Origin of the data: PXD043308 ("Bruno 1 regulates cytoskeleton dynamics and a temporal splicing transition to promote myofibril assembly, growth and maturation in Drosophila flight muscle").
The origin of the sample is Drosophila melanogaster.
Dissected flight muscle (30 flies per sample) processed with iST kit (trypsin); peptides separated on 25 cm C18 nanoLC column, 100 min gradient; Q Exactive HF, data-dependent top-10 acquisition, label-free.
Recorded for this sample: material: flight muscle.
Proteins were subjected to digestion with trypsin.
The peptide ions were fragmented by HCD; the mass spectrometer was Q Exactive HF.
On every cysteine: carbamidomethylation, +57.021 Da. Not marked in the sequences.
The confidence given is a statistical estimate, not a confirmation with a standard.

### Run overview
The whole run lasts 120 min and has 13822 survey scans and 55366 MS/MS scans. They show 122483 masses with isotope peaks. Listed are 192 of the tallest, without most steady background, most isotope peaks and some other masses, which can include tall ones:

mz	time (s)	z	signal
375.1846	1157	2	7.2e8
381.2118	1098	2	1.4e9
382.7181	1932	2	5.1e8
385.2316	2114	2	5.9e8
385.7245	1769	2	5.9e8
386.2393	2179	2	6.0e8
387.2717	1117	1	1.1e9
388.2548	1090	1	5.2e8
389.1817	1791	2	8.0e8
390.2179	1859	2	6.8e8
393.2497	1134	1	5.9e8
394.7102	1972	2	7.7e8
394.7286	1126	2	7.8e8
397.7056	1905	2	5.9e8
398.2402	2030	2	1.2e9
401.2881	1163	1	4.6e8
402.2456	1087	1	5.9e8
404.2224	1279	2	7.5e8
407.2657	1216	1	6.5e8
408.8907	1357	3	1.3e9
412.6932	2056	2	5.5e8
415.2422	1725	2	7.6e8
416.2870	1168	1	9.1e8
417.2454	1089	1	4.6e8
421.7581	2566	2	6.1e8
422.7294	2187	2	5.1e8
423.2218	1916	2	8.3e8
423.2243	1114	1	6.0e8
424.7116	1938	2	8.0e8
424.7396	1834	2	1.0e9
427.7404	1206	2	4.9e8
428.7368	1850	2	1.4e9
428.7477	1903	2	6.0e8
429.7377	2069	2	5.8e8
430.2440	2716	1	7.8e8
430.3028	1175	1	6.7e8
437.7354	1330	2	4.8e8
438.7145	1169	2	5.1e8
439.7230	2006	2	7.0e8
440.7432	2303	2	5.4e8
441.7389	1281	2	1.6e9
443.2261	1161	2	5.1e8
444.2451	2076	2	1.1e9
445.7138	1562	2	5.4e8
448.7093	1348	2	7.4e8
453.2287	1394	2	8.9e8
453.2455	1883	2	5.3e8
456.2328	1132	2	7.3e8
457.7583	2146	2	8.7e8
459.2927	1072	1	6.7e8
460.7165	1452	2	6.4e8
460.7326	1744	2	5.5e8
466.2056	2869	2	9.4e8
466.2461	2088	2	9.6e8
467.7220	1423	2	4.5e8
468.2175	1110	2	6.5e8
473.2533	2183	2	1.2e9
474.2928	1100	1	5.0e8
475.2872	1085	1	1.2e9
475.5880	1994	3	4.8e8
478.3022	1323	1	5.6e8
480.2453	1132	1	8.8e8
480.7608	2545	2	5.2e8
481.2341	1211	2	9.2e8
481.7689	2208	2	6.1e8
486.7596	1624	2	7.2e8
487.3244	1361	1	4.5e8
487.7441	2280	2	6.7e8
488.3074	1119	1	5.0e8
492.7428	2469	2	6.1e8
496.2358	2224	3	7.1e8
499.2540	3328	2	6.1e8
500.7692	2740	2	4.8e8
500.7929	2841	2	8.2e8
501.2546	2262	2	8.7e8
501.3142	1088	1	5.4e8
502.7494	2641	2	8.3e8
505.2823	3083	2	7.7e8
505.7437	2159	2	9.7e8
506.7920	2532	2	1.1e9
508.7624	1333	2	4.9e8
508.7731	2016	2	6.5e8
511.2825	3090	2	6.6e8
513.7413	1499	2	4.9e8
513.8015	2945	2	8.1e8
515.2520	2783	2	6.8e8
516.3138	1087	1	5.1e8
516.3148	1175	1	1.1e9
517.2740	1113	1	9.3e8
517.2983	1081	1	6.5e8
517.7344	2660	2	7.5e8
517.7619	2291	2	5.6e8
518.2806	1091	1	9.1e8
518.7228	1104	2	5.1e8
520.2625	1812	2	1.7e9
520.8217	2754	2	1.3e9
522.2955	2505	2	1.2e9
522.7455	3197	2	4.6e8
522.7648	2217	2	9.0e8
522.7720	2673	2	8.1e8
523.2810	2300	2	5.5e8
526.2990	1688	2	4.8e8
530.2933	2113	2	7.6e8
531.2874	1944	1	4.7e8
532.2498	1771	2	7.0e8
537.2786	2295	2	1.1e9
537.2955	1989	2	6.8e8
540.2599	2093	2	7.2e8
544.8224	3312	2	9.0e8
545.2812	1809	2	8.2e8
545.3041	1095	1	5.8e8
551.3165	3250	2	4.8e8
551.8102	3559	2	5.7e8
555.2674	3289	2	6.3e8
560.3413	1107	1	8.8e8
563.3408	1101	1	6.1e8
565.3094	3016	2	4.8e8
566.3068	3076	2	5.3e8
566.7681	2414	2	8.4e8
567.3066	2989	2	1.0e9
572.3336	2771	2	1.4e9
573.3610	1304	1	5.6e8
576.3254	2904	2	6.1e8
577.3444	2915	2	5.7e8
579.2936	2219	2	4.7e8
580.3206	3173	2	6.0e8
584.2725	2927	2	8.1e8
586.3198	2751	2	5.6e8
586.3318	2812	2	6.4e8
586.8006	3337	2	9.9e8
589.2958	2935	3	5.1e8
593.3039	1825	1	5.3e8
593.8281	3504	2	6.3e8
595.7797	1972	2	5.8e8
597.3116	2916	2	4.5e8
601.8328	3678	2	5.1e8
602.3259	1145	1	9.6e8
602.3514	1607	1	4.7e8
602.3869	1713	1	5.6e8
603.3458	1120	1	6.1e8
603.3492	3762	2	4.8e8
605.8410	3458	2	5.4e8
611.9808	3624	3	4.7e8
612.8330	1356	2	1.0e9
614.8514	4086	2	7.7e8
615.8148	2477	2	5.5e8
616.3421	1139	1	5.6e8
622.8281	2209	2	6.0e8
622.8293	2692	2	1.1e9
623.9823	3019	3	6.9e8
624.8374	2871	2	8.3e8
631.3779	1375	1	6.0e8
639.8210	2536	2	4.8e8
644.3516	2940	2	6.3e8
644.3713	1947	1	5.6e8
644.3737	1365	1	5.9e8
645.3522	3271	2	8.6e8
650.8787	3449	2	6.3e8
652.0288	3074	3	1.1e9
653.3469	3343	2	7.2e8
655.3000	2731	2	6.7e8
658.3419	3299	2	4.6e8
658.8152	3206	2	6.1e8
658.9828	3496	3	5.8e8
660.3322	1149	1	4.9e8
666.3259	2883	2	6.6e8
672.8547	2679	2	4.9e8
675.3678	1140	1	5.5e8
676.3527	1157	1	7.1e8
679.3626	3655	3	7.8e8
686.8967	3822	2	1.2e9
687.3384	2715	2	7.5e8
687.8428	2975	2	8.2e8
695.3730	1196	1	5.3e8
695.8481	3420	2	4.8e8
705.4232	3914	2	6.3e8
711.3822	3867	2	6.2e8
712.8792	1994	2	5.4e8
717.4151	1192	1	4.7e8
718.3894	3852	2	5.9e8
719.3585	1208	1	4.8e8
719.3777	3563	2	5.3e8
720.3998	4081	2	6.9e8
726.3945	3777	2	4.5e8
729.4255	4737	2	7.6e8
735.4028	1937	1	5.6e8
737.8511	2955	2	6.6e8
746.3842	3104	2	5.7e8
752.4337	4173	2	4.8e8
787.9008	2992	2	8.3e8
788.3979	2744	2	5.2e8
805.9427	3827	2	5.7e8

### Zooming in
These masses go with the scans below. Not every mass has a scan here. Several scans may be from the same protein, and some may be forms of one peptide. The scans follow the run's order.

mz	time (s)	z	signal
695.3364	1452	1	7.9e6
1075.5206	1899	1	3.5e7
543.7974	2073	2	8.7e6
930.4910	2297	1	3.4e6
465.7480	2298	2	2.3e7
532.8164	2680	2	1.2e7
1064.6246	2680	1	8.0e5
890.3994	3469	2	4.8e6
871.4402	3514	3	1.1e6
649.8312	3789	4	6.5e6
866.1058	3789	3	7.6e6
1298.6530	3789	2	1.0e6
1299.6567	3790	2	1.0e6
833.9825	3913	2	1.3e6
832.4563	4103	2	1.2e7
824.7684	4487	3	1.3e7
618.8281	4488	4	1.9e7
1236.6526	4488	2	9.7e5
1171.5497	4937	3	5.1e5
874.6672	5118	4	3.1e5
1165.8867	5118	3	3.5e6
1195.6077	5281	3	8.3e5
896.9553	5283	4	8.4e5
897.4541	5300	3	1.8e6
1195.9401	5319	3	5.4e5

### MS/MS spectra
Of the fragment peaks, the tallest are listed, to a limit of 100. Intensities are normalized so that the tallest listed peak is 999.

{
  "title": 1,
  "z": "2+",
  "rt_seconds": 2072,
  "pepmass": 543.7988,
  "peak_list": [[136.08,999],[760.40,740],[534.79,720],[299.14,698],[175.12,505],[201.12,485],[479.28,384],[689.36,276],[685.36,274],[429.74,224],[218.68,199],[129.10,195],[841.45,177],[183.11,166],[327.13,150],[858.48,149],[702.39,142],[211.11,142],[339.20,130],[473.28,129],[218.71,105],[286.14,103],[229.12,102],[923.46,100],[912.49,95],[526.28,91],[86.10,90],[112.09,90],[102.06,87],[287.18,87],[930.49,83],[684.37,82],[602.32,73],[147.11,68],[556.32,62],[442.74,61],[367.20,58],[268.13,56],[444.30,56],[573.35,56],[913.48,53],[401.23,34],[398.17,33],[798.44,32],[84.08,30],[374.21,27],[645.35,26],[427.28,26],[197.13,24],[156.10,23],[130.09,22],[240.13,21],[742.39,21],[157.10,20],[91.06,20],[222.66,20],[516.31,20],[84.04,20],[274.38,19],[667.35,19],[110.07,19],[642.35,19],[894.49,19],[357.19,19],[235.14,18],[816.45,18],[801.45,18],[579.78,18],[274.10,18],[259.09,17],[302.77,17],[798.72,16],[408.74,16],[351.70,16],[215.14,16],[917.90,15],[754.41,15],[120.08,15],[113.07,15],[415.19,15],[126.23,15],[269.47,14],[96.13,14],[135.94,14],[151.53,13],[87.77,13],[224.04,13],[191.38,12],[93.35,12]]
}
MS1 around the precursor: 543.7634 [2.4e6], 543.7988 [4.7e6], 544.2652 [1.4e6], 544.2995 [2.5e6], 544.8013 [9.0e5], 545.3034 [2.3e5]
Suggested sequence: EVGVEEIRR
Probability: 99%
From: Ferrochelatase, mitochondrial (FeCh, Q9V9S8)
Identified fragments:
y(1) 175.12
y(3) 444.30
y(4) 573.35
y(4)++ 287.18
y(5) 702.39
y(5)++ 351.70
y(6) 801.45
y(6)++ 401.23
y(7) 858.48
y(7)++ 429.74
y(8)++ 479.28
b(2) 229.12
b(3) 286.14
y(3)-NH3 427.28
y(4)-NH3 556.32
y(5)-NH3 685.36
y(7)-NH3 841.45
b(2)-H2O 211.11
b(3)-H2O 268.13
b(4)-H2O 367.20
a(1) 102.06
a(2) 201.12
precursor-H2O++ 534.79
internal VG-CO 129.10
internal VG 157.10
internal EE 259.09
imm. E-H2O 84.04
imm. L/I 86.10
imm. R-NH3 112.09
Another precursor seems to contribute: YYASEVAQR, 2+, precursor 543.76. Ions: b(2) 327.13, y(3) 374.21, b(3) 398.17, y(4) 473.28, y(5) 602.32, y(6) 689.36, y(7) 760.40, y(8) 923.46

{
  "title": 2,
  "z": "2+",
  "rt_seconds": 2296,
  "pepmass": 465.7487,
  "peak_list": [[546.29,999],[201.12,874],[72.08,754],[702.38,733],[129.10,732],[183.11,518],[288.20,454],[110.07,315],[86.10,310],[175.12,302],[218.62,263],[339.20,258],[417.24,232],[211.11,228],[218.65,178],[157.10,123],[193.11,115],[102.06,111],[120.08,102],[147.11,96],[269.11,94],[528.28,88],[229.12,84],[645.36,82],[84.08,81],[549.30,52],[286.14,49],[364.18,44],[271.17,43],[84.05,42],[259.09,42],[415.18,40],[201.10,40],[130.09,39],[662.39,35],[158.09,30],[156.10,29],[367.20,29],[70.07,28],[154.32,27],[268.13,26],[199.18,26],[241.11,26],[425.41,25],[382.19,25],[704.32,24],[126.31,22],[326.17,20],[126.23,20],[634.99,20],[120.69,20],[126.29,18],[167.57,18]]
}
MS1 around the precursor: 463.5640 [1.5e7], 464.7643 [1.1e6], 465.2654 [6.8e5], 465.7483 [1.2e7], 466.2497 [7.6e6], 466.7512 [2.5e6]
Relative to scan 1, the neutral mass is about 156.10 Da lighter. The peaks in common include that scan's b(2), b(3) and y(1). Moved by the same mass: that scan's y(3) to 288.20 (y(2) here), y(4) to 417.24 (y(3) here), y(5) to 546.29 (y(4) here), y(6) to 645.36 (y(5) here), y(7) to 702.38 (y(6) here).
Suggested sequence: EVGVEEIR
Probability: 99%
From: Ferrochelatase, mitochondrial (FeCh, Q9V9S8)
Identified fragments:
y(1) 175.12
y(2) 288.20
y(3) 417.24
y(4) 546.29
y(5) 645.36
y(6) 702.38
b(2) 229.12
b(3) 286.14
y(1)-NH3 158.09
y(2)-NH3 271.17
y(4)-H2O 528.28
b(2)-H2O 211.11
b(3)-H2O 268.13
b(4)-H2O 367.20
a(1) 102.06
a(2) 201.12
internal VG-CO 129.10
internal VG 157.10
internal EE 259.09
internal GVEE 415.18
imm. V 72.08
imm. E-H2O 84.05
imm. L/I 86.10

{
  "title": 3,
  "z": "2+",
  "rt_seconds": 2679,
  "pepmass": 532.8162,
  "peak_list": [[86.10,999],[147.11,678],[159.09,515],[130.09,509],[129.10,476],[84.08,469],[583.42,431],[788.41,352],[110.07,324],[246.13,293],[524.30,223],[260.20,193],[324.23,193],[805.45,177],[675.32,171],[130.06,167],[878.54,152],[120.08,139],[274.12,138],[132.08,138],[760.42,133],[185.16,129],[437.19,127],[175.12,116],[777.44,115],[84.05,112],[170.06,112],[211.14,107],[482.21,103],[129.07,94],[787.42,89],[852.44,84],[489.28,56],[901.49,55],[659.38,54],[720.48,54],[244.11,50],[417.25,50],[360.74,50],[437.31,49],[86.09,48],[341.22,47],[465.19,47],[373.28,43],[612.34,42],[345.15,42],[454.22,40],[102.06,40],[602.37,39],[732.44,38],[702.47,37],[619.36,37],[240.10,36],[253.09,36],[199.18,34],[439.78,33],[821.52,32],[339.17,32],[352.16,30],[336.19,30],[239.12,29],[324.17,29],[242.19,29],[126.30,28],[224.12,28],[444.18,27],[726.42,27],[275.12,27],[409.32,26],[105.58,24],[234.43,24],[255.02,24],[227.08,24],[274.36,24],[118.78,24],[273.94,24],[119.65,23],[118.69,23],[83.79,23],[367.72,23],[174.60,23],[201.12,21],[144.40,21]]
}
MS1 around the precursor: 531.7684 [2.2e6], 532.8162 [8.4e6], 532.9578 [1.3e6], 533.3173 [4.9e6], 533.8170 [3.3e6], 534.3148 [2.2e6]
Suggested sequence: WGTHPLLIK
Probability: 99%
From: Ferrochelatase, mitochondrial (FeCh, Q9V9S8)
Identified fragments:
y(1) 147.11
y(2) 260.20
y(3) 373.28
y(5) 583.42
y(6) 720.48
y(6)++ 360.74
y(7) 821.52
y(8) 878.54
y(8)++ 439.78
b(2) 244.11
b(3) 345.15
b(4) 482.21
y(1)-H2O 129.10
y(1)-NH3 130.09
y(2)-H2O 242.19
b(7)-H2O 787.42
a(4) 454.22
precursor-NH3++ 524.30
internal PL 211.14
internal TH 239.12
internal PLL 324.23
internal PLLI 437.31
imm. K-NH3 84.08
imm. L/I 86.10
imm. H 110.07
imm. W 159.09

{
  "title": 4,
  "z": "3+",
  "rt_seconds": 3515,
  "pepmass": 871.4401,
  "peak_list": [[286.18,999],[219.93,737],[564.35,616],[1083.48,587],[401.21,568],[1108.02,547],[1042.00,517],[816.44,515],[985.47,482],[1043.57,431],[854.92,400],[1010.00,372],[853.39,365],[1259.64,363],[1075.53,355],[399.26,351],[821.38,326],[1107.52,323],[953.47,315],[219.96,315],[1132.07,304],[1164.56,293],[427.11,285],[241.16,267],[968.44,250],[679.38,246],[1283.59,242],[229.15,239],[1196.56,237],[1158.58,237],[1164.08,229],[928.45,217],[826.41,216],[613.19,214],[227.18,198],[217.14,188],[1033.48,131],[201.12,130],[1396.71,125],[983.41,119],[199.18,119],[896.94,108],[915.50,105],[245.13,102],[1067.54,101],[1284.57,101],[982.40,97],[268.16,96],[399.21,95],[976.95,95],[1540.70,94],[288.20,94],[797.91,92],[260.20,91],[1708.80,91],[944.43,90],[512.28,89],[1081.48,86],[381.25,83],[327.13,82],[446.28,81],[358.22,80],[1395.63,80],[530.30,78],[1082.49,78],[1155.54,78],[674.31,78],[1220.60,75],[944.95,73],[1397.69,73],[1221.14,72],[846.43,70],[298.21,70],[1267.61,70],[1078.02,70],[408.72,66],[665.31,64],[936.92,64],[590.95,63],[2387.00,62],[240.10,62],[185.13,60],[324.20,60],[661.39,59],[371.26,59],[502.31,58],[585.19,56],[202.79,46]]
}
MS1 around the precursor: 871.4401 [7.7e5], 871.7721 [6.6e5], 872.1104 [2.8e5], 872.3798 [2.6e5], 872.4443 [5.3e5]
Suggested sequence: TAILMLNM(ox)GGPTHTDQVHDYLLR
Probability: 99%
From: Ferrochelatase, mitochondrial (FeCh, Q9V9S8)
Identified fragments:
y(2) 288.20
y(4) 564.35
y(5) 679.38
y(6) 816.44
y(6)++ 408.72
y(7) 915.50
y(8) 1043.57
y(9) 1158.58
y(10) 1259.64
y(11) 1396.71
y(13)++ 797.91
y(14)++ 826.41
y(15)++ 854.92
y(16)++ 928.45
y(17)++ 985.47
y(18)++ 1042.00
y(19)++ 1107.52
y(20)++ 1164.08
y(21)++ 1220.60
b(3) 286.18
b(4) 399.26
b(5) 530.30
y(17)-CH4SO++ 953.47
y(17)-NH3++ 976.95
y(18)-CH4SO++ 1010.00
y(18)-NH3++ 1033.48
y(19)-CH4SO++ 1075.53
y(20)-CH4SO++ 1132.07
y(20)-NH3++ 1155.54
b(3)-H2O 268.16
b(4)-H2O 381.25
b(5)-H2O 512.28
a(4) 371.26
internal AI 185.13
internal IL-CO 199.18
internal LM-CO 217.14
internal IL 227.18
internal LM 245.13
internal AIL 298.21
internal ILM 358.22
y(19)++ 13C 1108.02

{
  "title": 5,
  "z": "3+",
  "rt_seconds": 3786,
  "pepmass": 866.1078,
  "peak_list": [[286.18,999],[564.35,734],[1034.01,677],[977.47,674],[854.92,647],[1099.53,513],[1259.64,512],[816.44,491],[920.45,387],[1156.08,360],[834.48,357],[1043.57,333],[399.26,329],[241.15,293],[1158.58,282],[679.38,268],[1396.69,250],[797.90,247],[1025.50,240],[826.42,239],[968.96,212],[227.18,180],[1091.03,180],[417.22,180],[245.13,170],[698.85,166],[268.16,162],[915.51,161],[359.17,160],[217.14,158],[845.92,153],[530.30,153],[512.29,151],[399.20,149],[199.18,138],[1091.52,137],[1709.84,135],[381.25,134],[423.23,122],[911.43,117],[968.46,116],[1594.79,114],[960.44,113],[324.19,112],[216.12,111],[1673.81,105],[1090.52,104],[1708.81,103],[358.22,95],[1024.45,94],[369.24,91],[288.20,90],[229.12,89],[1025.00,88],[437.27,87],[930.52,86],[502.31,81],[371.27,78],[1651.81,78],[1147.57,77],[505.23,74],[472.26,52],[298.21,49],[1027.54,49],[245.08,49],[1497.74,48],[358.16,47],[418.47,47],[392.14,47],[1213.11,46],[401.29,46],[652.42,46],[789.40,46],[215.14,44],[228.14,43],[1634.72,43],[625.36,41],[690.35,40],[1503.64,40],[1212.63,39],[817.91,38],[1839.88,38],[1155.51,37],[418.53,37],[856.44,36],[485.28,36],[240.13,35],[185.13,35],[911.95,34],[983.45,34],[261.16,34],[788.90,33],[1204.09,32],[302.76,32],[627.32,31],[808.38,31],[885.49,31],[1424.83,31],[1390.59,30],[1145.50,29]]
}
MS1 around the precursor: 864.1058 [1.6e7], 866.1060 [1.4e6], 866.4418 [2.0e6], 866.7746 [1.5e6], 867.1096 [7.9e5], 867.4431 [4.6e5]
Relative to scan 4, this peptide measures about 16.00 Da lighter. Shared peaks include scan 4's y(7), y(8), y(9), y(10), y(11), y(13)++, y(14)++ and y(15)++. Shifted by that mass, divided by the ion's charge: scan 4's y(16)++ to 920.45, y(17)++ to 977.47, y(18)++ to 1034.01, y(19)++ to 1099.53, y(20)++ to 1156.08.
Suggested sequence: TAILMLNMGGPTHTDQVHDYLLR
Probability: 99%
From: Ferrochelatase, mitochondrial (FeCh, Q9V9S8)
Identified fragments:
y(2) 288.20
y(3) 401.29
y(4) 564.35
y(5) 679.38
y(6) 816.44
y(7) 915.51
y(8) 1043.57
y(9) 1158.58
y(10) 1259.64
y(11) 1396.69
y(11)++ 698.85
y(12) 1497.74
y(13) 1594.79
y(13)++ 797.90
y(14) 1651.81
y(14)++ 826.42
y(15)++ 854.92
y(16) 1839.88
y(16)++ 920.45
y(17)++ 977.47
y(18)++ 1034.01
y(19)++ 1099.53
y(20)++ 1156.08
b(3) 286.18
b(4) 399.26
b(5) 530.30
y(13)-H2O++ 788.90
y(13)-NH3++ 789.40
y(14)-NH3++ 817.91
y(15)-H2O++ 845.92
y(16)-H2O++ 911.43
y(17)-H2O++ 968.46
y(17)-NH3++ 968.96
y(18)-H2O++ 1025.00
y(18)-NH3++ 1025.50
y(19)-H2O++ 1090.52
y(19)-NH3++ 1091.03
y(20)-NH3++ 1147.57
y(21)-NH3++ 1204.09
b(3)-H2O 268.16
b(4)-H2O 381.25
b(5)-H2O 512.29
a(4) 371.27
a(5) 502.31
internal AI 185.13
internal IL-CO 199.18
internal LM-CO 217.14
internal IL 227.18
internal LN 228.14
internal LM 245.13
internal AIL 298.21
internal ILM 358.22
internal MLN 359.17
internal LMLN 472.26

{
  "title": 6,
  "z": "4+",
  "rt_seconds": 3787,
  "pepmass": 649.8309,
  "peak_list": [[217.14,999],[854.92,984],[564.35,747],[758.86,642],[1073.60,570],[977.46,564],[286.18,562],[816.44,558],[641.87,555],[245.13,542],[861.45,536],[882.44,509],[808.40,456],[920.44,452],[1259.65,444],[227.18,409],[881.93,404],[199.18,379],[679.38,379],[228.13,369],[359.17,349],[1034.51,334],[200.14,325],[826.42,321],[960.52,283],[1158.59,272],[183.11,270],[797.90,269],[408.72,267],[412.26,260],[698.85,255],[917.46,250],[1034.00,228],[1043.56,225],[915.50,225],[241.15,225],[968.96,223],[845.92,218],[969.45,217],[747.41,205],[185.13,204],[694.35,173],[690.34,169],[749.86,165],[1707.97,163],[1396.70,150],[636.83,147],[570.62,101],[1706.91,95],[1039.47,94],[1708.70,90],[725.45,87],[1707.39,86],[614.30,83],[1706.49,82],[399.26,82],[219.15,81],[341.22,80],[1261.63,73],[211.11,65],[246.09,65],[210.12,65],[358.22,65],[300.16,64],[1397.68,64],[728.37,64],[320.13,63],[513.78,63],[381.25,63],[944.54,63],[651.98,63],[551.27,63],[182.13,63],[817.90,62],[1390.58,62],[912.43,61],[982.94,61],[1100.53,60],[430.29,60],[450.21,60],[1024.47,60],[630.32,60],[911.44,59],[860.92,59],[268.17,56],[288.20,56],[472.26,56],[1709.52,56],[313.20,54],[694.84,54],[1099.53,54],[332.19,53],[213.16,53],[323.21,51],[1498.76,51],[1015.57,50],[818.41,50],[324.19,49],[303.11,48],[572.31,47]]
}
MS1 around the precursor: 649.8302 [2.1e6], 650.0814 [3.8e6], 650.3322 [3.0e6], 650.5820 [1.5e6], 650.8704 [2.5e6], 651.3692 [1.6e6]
Same neutral mass as scan 5, at another charge and at about the same time. The peaks in common include that scan's y(11)++, y(13)++, y(14)++, y(15)++, y(16)++, y(17)++, y(18)++ and y(19)++.
Suggested sequence: TAILMLNMGGPTHTDQVHDYLLR
Probability: 99%
From: Ferrochelatase, mitochondrial (FeCh, Q9V9S8)
Identified fragments:
y(2) 288.20
y(4) 564.35
y(5) 679.38
y(6) 816.44
y(6)++ 408.72
y(7) 915.50
y(8) 1043.56
y(9) 1158.59
y(10) 1259.65
y(10)++ 630.32
y(11) 1396.70
y(11)++ 698.85
y(13)++ 797.90
y(14)++ 826.42
y(14)+++ 551.27
y(15)++ 854.92
y(16)++ 920.44
y(17)++ 977.46
y(17)+++ 651.98
y(18)++ 1034.00
y(19)++ 1099.53
b(3) 286.18
b(4) 399.26
y(8)-NH3++ 513.78
y(11)-NH3++ 690.34
y(14)-NH3++ 817.90
y(15)-H2O++ 845.92
y(16)-H2O++ 911.44
y(17)-NH3++ 968.96
b(3)-H2O 268.17
b(4)-H2O 381.25
b(17)-H2O++ 881.93
internal AI 185.13
internal IL-CO 199.18
internal LN-CO 200.14
internal LM-CO 217.14
internal IL 227.18
internal LN 228.13
internal LM 245.13
internal NM 246.09
internal NMG 303.11
internal ILM 358.22
internal MLN 359.17
internal LMLN 472.26
b(17)-H2O++ 13C 882.44
y(18)++ 13C 1034.51

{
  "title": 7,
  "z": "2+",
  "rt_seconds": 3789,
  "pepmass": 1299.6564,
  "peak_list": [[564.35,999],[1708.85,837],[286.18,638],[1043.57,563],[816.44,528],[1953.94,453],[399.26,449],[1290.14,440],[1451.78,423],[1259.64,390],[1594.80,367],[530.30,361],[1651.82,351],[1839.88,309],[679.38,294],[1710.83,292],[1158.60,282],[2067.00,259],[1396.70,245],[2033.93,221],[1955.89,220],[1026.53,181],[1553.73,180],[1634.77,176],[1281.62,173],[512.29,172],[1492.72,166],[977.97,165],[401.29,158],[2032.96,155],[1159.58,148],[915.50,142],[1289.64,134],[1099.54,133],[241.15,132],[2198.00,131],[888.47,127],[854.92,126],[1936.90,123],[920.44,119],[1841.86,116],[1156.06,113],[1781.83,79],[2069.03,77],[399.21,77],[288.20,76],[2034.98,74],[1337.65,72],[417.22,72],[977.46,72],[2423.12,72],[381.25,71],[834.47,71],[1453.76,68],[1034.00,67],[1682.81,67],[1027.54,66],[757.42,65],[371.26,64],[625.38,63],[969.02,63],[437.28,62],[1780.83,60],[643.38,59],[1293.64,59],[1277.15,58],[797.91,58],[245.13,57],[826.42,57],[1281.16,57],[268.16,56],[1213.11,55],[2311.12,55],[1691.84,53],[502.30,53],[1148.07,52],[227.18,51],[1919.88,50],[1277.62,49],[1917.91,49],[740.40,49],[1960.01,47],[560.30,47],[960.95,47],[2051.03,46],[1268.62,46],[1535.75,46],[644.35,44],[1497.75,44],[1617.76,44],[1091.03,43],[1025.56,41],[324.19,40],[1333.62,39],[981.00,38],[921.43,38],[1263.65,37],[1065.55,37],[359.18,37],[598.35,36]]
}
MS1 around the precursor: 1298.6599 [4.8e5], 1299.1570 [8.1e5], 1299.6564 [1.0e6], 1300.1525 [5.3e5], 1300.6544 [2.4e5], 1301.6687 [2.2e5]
Suggested sequence: TAILMLNMGGPTHTDQVHDYLLR at M+2
Probability: 99%
From: Ferrochelatase, mitochondrial (FeCh, Q9V9S8)
Identified fragments:
y(2) 288.20
y(3) 401.29
y(4) 564.35
y(5) 679.38
y(6) 816.44
y(7) 915.50
y(8) 1043.57
y(9) 1158.60
y(10) 1259.64
y(11) 1396.70
y(12) 1497.75
y(13) 1594.80
y(13)++ 797.91
y(14) 1651.82
y(14)++ 826.42
y(15) 1708.85
y(15)++ 854.92
y(16) 1839.88
y(16)++ 920.44
y(17) 1953.94
y(17)++ 977.46
y(18) 2067.00
y(18)++ 1034.00
y(19)++ 1099.54
y(20) 2311.12
y(20)++ 1156.06
b(3) 286.18
b(4) 399.26
b(5) 530.30
b(6) 643.38
b(7) 757.42
b(8) 888.47
b(13) 1337.65
b(15) 1553.73
b(18) 1917.91
b(19) 2032.96
y(8)-H2O 1025.56
y(8)-NH3 1026.53
y(14)-NH3 1634.77
y(15)-NH3 1691.84
y(17)-NH3 1936.90
y(19)-NH3++ 1091.03
b(3)-H2O 268.16
b(4)-H2O 381.25
b(5)-H2O 512.29
b(6)-H2O 625.38
b(7)-NH3 740.40
b(15)-H2O 1535.75
a(4) 371.26
a(5) 502.30
precursor-H2O++ 1289.64
precursor-NH3++ 1290.14
internal IL 227.18
internal LM 245.13
internal MLN 359.18
y(17)++ 13C 977.97

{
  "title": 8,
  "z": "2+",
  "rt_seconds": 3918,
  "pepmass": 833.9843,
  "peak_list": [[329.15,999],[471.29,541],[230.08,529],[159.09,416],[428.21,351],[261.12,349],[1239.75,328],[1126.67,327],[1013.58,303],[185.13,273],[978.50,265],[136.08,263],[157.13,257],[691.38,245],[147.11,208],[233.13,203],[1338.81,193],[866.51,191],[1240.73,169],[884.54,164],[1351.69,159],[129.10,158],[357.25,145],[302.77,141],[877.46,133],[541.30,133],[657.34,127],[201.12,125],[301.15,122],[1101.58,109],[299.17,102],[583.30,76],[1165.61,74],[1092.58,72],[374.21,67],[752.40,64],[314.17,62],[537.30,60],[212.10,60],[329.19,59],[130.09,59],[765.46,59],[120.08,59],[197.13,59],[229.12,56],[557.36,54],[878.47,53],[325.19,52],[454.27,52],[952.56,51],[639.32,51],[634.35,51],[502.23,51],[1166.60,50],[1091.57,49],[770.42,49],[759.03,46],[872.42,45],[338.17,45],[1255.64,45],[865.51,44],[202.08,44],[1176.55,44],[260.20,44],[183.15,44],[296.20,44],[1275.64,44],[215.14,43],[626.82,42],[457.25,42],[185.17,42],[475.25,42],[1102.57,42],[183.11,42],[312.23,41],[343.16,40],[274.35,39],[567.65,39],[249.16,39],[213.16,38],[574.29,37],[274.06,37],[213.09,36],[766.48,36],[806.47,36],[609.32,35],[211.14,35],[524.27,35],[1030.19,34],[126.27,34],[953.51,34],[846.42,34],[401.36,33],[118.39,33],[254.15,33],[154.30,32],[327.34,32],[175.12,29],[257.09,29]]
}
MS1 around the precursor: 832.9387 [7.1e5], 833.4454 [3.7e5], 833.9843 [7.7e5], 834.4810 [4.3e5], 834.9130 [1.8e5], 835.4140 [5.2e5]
Suggested sequence: NDVVILFTAHSLPLK
Probability: 99%
From: Ferrochelatase, mitochondrial (FeCh, Q9V9S8)
Identified fragments:
y(1) 147.11
y(2) 260.20
y(3) 357.25
y(5) 557.36
y(7) 765.46
y(8) 866.51
y(9) 1013.58
y(10) 1126.67
y(11) 1239.75
y(12) 1338.81
b(2) 230.08
b(3) 329.15
b(4) 428.21
b(5) 541.30
y(1)-H2O 129.10
y(1)-NH3 130.09
b(5)-NH3 524.27
b(10)-H2O 1092.58
a(2) 202.08
a(3) 301.15
imm. F 120.08
Another precursor seems to contribute: IAEPYITWGYPNLK, 2+, precursor 832.94. Ions: b(2) 185.13, b(3) 314.17, y(4) 471.29, b(5) 574.29, y(5) 634.35, y(6) 691.38, y(7) 877.46

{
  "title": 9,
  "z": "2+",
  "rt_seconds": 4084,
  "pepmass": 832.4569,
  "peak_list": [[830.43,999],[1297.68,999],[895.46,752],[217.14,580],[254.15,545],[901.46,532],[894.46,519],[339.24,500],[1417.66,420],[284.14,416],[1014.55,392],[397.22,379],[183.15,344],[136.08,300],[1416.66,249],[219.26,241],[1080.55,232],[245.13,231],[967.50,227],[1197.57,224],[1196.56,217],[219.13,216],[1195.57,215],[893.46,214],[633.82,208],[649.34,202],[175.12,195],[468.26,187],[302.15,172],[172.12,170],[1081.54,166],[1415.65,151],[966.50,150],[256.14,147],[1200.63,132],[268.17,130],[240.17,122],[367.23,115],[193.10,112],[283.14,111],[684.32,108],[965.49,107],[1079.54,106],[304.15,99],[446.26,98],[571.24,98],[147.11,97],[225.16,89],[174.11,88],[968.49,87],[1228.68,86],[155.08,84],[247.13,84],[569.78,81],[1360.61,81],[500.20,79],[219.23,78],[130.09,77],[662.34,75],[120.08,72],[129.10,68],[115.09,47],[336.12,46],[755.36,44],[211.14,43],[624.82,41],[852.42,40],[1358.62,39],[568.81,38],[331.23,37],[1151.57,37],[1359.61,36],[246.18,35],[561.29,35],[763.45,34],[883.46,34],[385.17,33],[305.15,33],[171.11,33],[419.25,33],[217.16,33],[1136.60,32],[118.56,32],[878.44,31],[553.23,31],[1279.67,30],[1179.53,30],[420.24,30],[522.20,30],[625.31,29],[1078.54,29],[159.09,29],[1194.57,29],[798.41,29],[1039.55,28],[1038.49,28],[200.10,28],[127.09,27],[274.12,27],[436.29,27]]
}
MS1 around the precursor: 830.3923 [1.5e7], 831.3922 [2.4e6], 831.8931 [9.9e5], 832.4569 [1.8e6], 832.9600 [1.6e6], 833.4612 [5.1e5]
Suggested sequence: VGPLPWLAPATDDAIK
Probability: 99%
From: Ferrochelatase, mitochondrial (FeCh, Q9V9S8)
Identified fragments:
y(1) 147.11
y(3) 331.23
y(4) 446.26
y(5) 561.29
y(6) 662.34
y(8) 830.43
y(9) 901.46
y(10) 1014.55
y(11) 1200.63
y(12) 1297.68
y(12)++ 649.34
b(3) 254.15
b(4) 367.23
b(7) 763.45
y(1)-NH3 130.09
y(9)-H2O 883.46
y(12)-H2O 1279.67
a(2) 129.10
a(4) 339.24
internal GPL 268.17
internal PATD 385.17
internal LPW 397.22
internal PWLA 468.26
internal PATDD 500.20
imm. W 159.09

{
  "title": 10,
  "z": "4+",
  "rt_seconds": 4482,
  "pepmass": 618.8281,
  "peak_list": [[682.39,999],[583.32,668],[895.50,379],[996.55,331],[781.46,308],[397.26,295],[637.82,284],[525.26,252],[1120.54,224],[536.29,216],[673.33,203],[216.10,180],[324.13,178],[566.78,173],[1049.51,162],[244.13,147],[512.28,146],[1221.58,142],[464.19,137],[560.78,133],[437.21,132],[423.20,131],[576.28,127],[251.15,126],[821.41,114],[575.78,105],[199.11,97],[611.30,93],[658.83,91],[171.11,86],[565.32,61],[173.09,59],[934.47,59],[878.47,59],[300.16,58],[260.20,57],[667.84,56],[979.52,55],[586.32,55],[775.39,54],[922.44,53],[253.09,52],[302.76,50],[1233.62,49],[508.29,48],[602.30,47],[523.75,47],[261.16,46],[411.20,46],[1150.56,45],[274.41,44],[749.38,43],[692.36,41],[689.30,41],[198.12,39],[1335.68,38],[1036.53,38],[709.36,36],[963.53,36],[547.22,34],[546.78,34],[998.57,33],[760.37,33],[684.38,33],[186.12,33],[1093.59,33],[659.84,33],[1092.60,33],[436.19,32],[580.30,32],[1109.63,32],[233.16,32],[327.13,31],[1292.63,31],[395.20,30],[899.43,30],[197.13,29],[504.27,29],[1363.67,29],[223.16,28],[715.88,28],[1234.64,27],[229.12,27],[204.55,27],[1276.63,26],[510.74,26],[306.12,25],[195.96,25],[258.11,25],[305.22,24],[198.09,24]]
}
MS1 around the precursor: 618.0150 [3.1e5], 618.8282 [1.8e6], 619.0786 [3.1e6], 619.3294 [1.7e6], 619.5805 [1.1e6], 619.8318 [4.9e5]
Suggested sequence: AATPNDHPLFIDALTNVVADHLK
Probability: 99%
From: Ferrochelatase, mitochondrial (FeCh, Q9V9S8)
Identified fragments:
y(2) 260.20
y(3) 397.26
y(4) 512.28
y(5) 583.32
y(6) 682.39
y(7) 781.46
y(7)+++ 261.16
y(8) 895.50
y(9) 996.55
y(10) 1109.63
b(3) 244.13
b(12) 1292.63
b(13) 1363.67
y(8)-NH3 878.47
y(9)-NH3 979.52
y(10)-NH3 1092.60
b(5)-H2O 437.21
b(7)-H2O 689.30
b(9)-H2O 899.43
b(10)-H2O++ 523.75
b(11)-H2O++ 580.30
b(12)-H2O++ 637.82
b(13)-H2O++ 673.33
a(13) 1335.68
internal VA 171.11
internal AT 173.09
internal TN-H2O 198.09
internal TP 199.11
internal TN 216.10
internal HL-CO 223.16
internal ID 229.12
internal HL 251.15
internal DH 253.09
internal IDA 300.16
internal ADH 324.13
internal PND 327.13
internal VADH 423.20
internal PNDH 464.19
internal PLFID 586.32
y(10)-NH3 13C 1093.59

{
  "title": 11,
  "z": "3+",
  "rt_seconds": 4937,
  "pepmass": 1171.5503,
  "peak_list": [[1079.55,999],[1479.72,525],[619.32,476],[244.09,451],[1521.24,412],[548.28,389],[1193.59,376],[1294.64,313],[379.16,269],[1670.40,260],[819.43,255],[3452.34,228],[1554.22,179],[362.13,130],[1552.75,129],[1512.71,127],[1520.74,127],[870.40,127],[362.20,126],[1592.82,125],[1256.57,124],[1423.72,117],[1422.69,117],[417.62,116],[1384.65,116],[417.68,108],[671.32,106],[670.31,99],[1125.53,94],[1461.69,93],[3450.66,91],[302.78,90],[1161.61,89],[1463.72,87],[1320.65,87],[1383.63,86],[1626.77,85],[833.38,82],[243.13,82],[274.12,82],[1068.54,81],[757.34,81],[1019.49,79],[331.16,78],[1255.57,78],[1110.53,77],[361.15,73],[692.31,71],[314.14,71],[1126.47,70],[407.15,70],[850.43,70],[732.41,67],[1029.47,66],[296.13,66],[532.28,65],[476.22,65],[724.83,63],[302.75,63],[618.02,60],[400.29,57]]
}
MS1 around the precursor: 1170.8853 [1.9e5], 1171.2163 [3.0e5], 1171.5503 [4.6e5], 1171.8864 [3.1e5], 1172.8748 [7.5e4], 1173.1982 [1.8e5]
Suggested sequence: GDAYPSEIGASVHMVM(ox)QELGQTNPYSLAWQSK at M+2
Probability: 50%
Lower-ranked matches: GDAYPSEIGASVHM(ox)VMQELGQTNPYSLAWQSK at M+2 [40%]
From: Ferrochelatase, mitochondrial (FeCh, Q9V9S8)
Identified fragments under the best match:
y(3) 362.20
y(4) 548.28
y(5) 619.32
y(6) 732.41
y(7) 819.43
y(9) 1079.55
y(10) 1193.59
y(11) 1294.64
y(12) 1422.69
y(13) 1479.72
y(14) 1592.82
y(28)++ 1552.75
b(3) 244.09
b(4) 407.15
b(8) 833.38
y(13)-H2O 1461.69
y(28)-CH4SO++ 1520.74
b(24)-NH3++ 1256.57
a(4) 379.16
internal EI 243.13
internal PSE-H2O 296.13
internal PSE 314.14
internal TNPY 476.22
internal PYSLA 532.28
y(28)-CH4SO++ 13C 1521.24

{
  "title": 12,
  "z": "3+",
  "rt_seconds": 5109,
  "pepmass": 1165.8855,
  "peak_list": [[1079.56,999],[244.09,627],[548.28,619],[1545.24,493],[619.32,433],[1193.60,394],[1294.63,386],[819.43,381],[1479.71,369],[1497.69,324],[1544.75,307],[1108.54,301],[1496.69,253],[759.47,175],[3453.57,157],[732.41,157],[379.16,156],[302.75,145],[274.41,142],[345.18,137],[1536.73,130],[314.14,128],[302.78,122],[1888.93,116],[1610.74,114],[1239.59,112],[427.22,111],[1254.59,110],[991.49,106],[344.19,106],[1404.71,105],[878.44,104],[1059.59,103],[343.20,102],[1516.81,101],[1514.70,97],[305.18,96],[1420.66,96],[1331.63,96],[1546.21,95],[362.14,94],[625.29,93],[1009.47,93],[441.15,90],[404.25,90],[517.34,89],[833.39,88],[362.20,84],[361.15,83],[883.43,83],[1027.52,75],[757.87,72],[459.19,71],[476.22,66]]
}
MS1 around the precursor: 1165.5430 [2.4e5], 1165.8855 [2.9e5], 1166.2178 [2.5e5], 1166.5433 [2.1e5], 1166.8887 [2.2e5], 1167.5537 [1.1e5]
Suggested sequence: GDAYPSEIGASVHMVMQELGQTNPYSLAWQSK at M+1
Probability: 90%
From: Ferrochelatase, mitochondrial (FeCh, Q9V9S8)
Identified fragments:
y(3) 362.20
y(4) 548.28
y(5) 619.32
y(6) 732.41
y(7) 819.43
y(9) 1079.56
y(10) 1193.60
y(11) 1294.63
y(13) 1479.71
y(24)++ 1331.63
y(28)++ 1544.75
b(3) 244.09
b(15) 1514.70
y(3)-H2O 344.19
y(3)-NH3 345.18
y(12)-H2O 1404.71
b(15)-H2O 1496.69
internal PSE 314.14
internal PSEI 427.22
internal TNPY 476.22
b(15)-H2O 13C 1497.69

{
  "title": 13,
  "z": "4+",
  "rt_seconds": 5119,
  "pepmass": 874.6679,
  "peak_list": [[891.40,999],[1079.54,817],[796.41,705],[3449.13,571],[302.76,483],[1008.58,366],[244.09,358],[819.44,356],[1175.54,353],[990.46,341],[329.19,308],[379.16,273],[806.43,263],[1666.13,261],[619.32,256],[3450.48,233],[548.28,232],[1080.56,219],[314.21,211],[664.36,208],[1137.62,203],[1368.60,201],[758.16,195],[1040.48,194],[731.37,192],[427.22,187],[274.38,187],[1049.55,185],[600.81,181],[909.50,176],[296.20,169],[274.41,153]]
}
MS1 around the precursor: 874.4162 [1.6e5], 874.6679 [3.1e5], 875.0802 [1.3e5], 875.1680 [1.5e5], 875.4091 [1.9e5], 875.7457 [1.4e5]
Suggested sequence: GDAYPSEIGASVHMVMQELGQTNPYSLAWQSK at M+1
Probability: 55%
Lower-ranked matches: none of these [45%]
From: Ferrochelatase, mitochondrial (FeCh, Q9V9S8), if the peptide is right
Identified fragments:
y(4) 548.28
y(5) 619.32
y(7) 819.44
y(9) 1079.54
b(3) 244.09
y(13)-H2O++ 731.37
internal PSEI 427.22

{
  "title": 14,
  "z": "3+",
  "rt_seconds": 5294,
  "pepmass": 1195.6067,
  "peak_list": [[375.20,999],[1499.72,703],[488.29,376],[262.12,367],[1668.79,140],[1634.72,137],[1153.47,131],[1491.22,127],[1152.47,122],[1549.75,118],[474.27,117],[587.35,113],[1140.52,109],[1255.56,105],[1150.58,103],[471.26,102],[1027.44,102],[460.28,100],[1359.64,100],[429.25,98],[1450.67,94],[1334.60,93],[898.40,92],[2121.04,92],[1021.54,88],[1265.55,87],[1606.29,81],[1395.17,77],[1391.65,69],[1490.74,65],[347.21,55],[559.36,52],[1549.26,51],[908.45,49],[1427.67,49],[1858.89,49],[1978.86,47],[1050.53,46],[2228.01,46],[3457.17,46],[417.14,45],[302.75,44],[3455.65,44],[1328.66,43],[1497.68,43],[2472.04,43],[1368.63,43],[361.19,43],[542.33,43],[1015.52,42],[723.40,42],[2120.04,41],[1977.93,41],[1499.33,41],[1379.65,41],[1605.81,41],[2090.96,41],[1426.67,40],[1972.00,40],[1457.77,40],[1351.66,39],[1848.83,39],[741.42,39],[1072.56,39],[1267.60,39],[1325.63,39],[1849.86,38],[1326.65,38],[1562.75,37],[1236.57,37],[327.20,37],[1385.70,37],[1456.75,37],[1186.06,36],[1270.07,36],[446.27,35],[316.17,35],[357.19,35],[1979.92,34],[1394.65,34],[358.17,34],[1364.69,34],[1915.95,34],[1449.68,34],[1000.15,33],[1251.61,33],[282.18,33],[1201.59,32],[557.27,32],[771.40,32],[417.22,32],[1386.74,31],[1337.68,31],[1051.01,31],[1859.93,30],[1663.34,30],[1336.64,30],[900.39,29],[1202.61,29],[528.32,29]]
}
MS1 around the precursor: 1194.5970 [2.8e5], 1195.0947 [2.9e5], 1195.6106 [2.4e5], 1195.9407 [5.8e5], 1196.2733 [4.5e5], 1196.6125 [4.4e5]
Suggested sequence: NFILVPIAFVNEHIETLHELDIEYCDELAK
Probability: 99%
From: Ferrochelatase, mitochondrial (FeCh, Q9V9S8)
Identified fragments:
y(4) 460.28
y(7) 898.40
y(8) 1027.44
y(9) 1140.52
y(10) 1255.56
y(11) 1368.63
y(12) 1497.68
y(13) 1634.72
y(16) 1977.93
y(17) 2090.96
y(23)++ 1394.65
y(25)++ 1499.72
y(26)++ 1549.26
y(27)++ 1605.81
b(2) 262.12
b(3) 375.20
b(4) 488.29
b(5) 587.35
y(25)-H2O++ 1490.74
y(25)-NH3++ 1491.22
b(3)-H2O 357.19
b(4)-NH3 471.26
a(3) 347.21
a(5) 559.36
internal PIA 282.18
internal FVN 361.19
internal PIAF 429.25
internal PIAFV 528.32
y(26)++ 13C 1549.75

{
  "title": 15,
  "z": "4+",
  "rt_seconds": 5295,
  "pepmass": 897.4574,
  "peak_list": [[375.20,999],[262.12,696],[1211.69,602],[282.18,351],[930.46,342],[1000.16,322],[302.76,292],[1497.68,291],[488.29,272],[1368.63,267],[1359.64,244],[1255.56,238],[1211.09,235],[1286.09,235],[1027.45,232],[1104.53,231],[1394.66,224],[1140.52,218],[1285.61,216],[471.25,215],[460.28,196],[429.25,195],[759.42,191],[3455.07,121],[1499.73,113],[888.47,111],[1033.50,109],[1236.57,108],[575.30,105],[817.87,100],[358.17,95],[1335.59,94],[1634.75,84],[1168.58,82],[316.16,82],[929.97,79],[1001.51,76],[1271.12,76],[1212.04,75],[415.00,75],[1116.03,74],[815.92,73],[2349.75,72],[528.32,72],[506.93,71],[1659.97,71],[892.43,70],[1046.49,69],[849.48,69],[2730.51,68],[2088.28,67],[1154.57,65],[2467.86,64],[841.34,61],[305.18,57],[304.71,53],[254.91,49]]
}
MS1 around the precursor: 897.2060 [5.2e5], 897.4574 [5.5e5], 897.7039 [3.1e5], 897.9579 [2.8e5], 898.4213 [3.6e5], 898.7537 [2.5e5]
Suggested sequence: NFILVPIAFVNEHIETLHELDIEYCDELAK at M+2
Probability: 85%
Lower-ranked matches: NFILVPIAFVN(deam)EHIETLHELDIEYCDELAK at M+1 [5%]
From: Ferrochelatase, mitochondrial (FeCh, Q9V9S8)
Identified fragments under the best match:
y(4) 460.28
y(5) 575.30
y(8) 1027.45
y(9) 1140.52
y(10) 1255.56
y(11) 1368.63
y(12) 1497.68
y(13) 1634.75
y(13)++ 817.87
y(21)++ 1285.61
y(23)++ 1394.66
y(25)++ 1499.73
y(25)+++ 1000.16
b(2) 262.12
b(3) 375.20
b(4) 488.29
b(3)-NH3 358.17
b(11)-NH3 1211.69
internal PIA 282.18
internal PIAF 429.25
internal PIAFV 528.32

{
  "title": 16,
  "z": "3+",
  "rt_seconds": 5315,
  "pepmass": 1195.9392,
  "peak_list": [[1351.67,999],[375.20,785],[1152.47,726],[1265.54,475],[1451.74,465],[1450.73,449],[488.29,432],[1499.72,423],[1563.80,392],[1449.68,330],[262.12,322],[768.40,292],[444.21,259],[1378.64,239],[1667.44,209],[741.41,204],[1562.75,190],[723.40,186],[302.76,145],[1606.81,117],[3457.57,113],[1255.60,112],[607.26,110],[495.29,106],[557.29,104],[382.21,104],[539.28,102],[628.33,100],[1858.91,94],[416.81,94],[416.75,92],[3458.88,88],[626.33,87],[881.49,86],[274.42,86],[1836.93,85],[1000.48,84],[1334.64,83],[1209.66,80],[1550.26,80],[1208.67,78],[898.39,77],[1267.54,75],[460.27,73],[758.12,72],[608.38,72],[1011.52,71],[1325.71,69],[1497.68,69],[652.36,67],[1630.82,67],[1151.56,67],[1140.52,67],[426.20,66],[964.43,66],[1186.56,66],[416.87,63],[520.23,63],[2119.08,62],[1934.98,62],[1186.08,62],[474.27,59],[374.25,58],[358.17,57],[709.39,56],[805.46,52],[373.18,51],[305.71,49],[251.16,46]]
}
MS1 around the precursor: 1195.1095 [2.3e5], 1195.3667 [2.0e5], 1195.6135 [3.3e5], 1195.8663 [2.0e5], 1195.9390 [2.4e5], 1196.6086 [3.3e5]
Suggested sequence: NFILVPIAFVNEHIETLHELDIEYCDELAK at M+1
Probability: 90%
From: Ferrochelatase, mitochondrial (FeCh, Q9V9S8)
Identified fragments:
y(4) 460.27
y(7) 898.39
y(9) 1140.52
y(12) 1497.68
y(25)++ 1499.72
b(2) 262.12
b(3) 375.20
b(4) 488.29
y(5)-H2O 557.29
internal FIL 374.25

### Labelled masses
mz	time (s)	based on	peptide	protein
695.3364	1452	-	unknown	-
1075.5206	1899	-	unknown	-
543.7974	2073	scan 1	EVGVEEIRR	FeCh
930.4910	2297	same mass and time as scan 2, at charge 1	EVGVEEIR	FeCh
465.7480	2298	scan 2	EVGVEEIR	FeCh
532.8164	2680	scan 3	WGTHPLLIK	FeCh
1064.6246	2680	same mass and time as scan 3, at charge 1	WGTHPLLIK	FeCh
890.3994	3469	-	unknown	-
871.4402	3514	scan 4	TAILMLNM(ox)GGPTHTDQVHDYLLR	FeCh
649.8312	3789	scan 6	TAILMLNMGGPTHTDQVHDYLLR	FeCh
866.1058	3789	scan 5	TAILMLNMGGPTHTDQVHDYLLR	FeCh
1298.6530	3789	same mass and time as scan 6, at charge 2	TAILMLNMGGPTHTDQVHDYLLR	FeCh
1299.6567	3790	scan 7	TAILMLNMGGPTHTDQVHDYLLR at M+2	FeCh
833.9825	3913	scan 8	NDVVILFTAHSLPLK	FeCh
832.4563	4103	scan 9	VGPLPWLAPATDDAIK	FeCh
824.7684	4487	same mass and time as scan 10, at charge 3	AATPNDHPLFIDALTNVVADHLK	FeCh
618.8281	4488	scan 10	AATPNDHPLFIDALTNVVADHLK	FeCh
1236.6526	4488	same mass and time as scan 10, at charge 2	AATPNDHPLFIDALTNVVADHLK	FeCh
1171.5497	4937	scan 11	GDAYPSEIGASVHMVM(ox)QELGQTNPYSLAWQSK at M+2 (site uncertain)	FeCh
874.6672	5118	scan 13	GDAYPSEIGASVHMVMQELGQTNPYSLAWQSK at M+1 (uncertain)	FeCh, if the peptide is right
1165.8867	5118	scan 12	GDAYPSEIGASVHMVMQELGQTNPYSLAWQSK at M+1	FeCh
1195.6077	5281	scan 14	NFILVPIAFVNEHIETLHELDIEYCDELAK	FeCh
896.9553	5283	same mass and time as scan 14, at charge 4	NFILVPIAFVNEHIETLHELDIEYCDELAK	FeCh
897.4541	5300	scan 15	NFILVPIAFVNEHIETLHELDIEYCDELAK at M+2	FeCh
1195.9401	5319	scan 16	NFILVPIAFVNEHIETLHELDIEYCDELAK at M+1	FeCh

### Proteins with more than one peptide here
- Scans 1, 2, 3, 4, 5, 6, 7, 8, 9, 10, 11, 12, 14, 15 and 16: 9 peptides of Ferrochelatase, mitochondrial (FeCh, Q9V9S8). These scans cover residues 29-51, 187-195, 214-228, 233-280 and 289-350 of its 384 residues. Scan 13 may belong here too.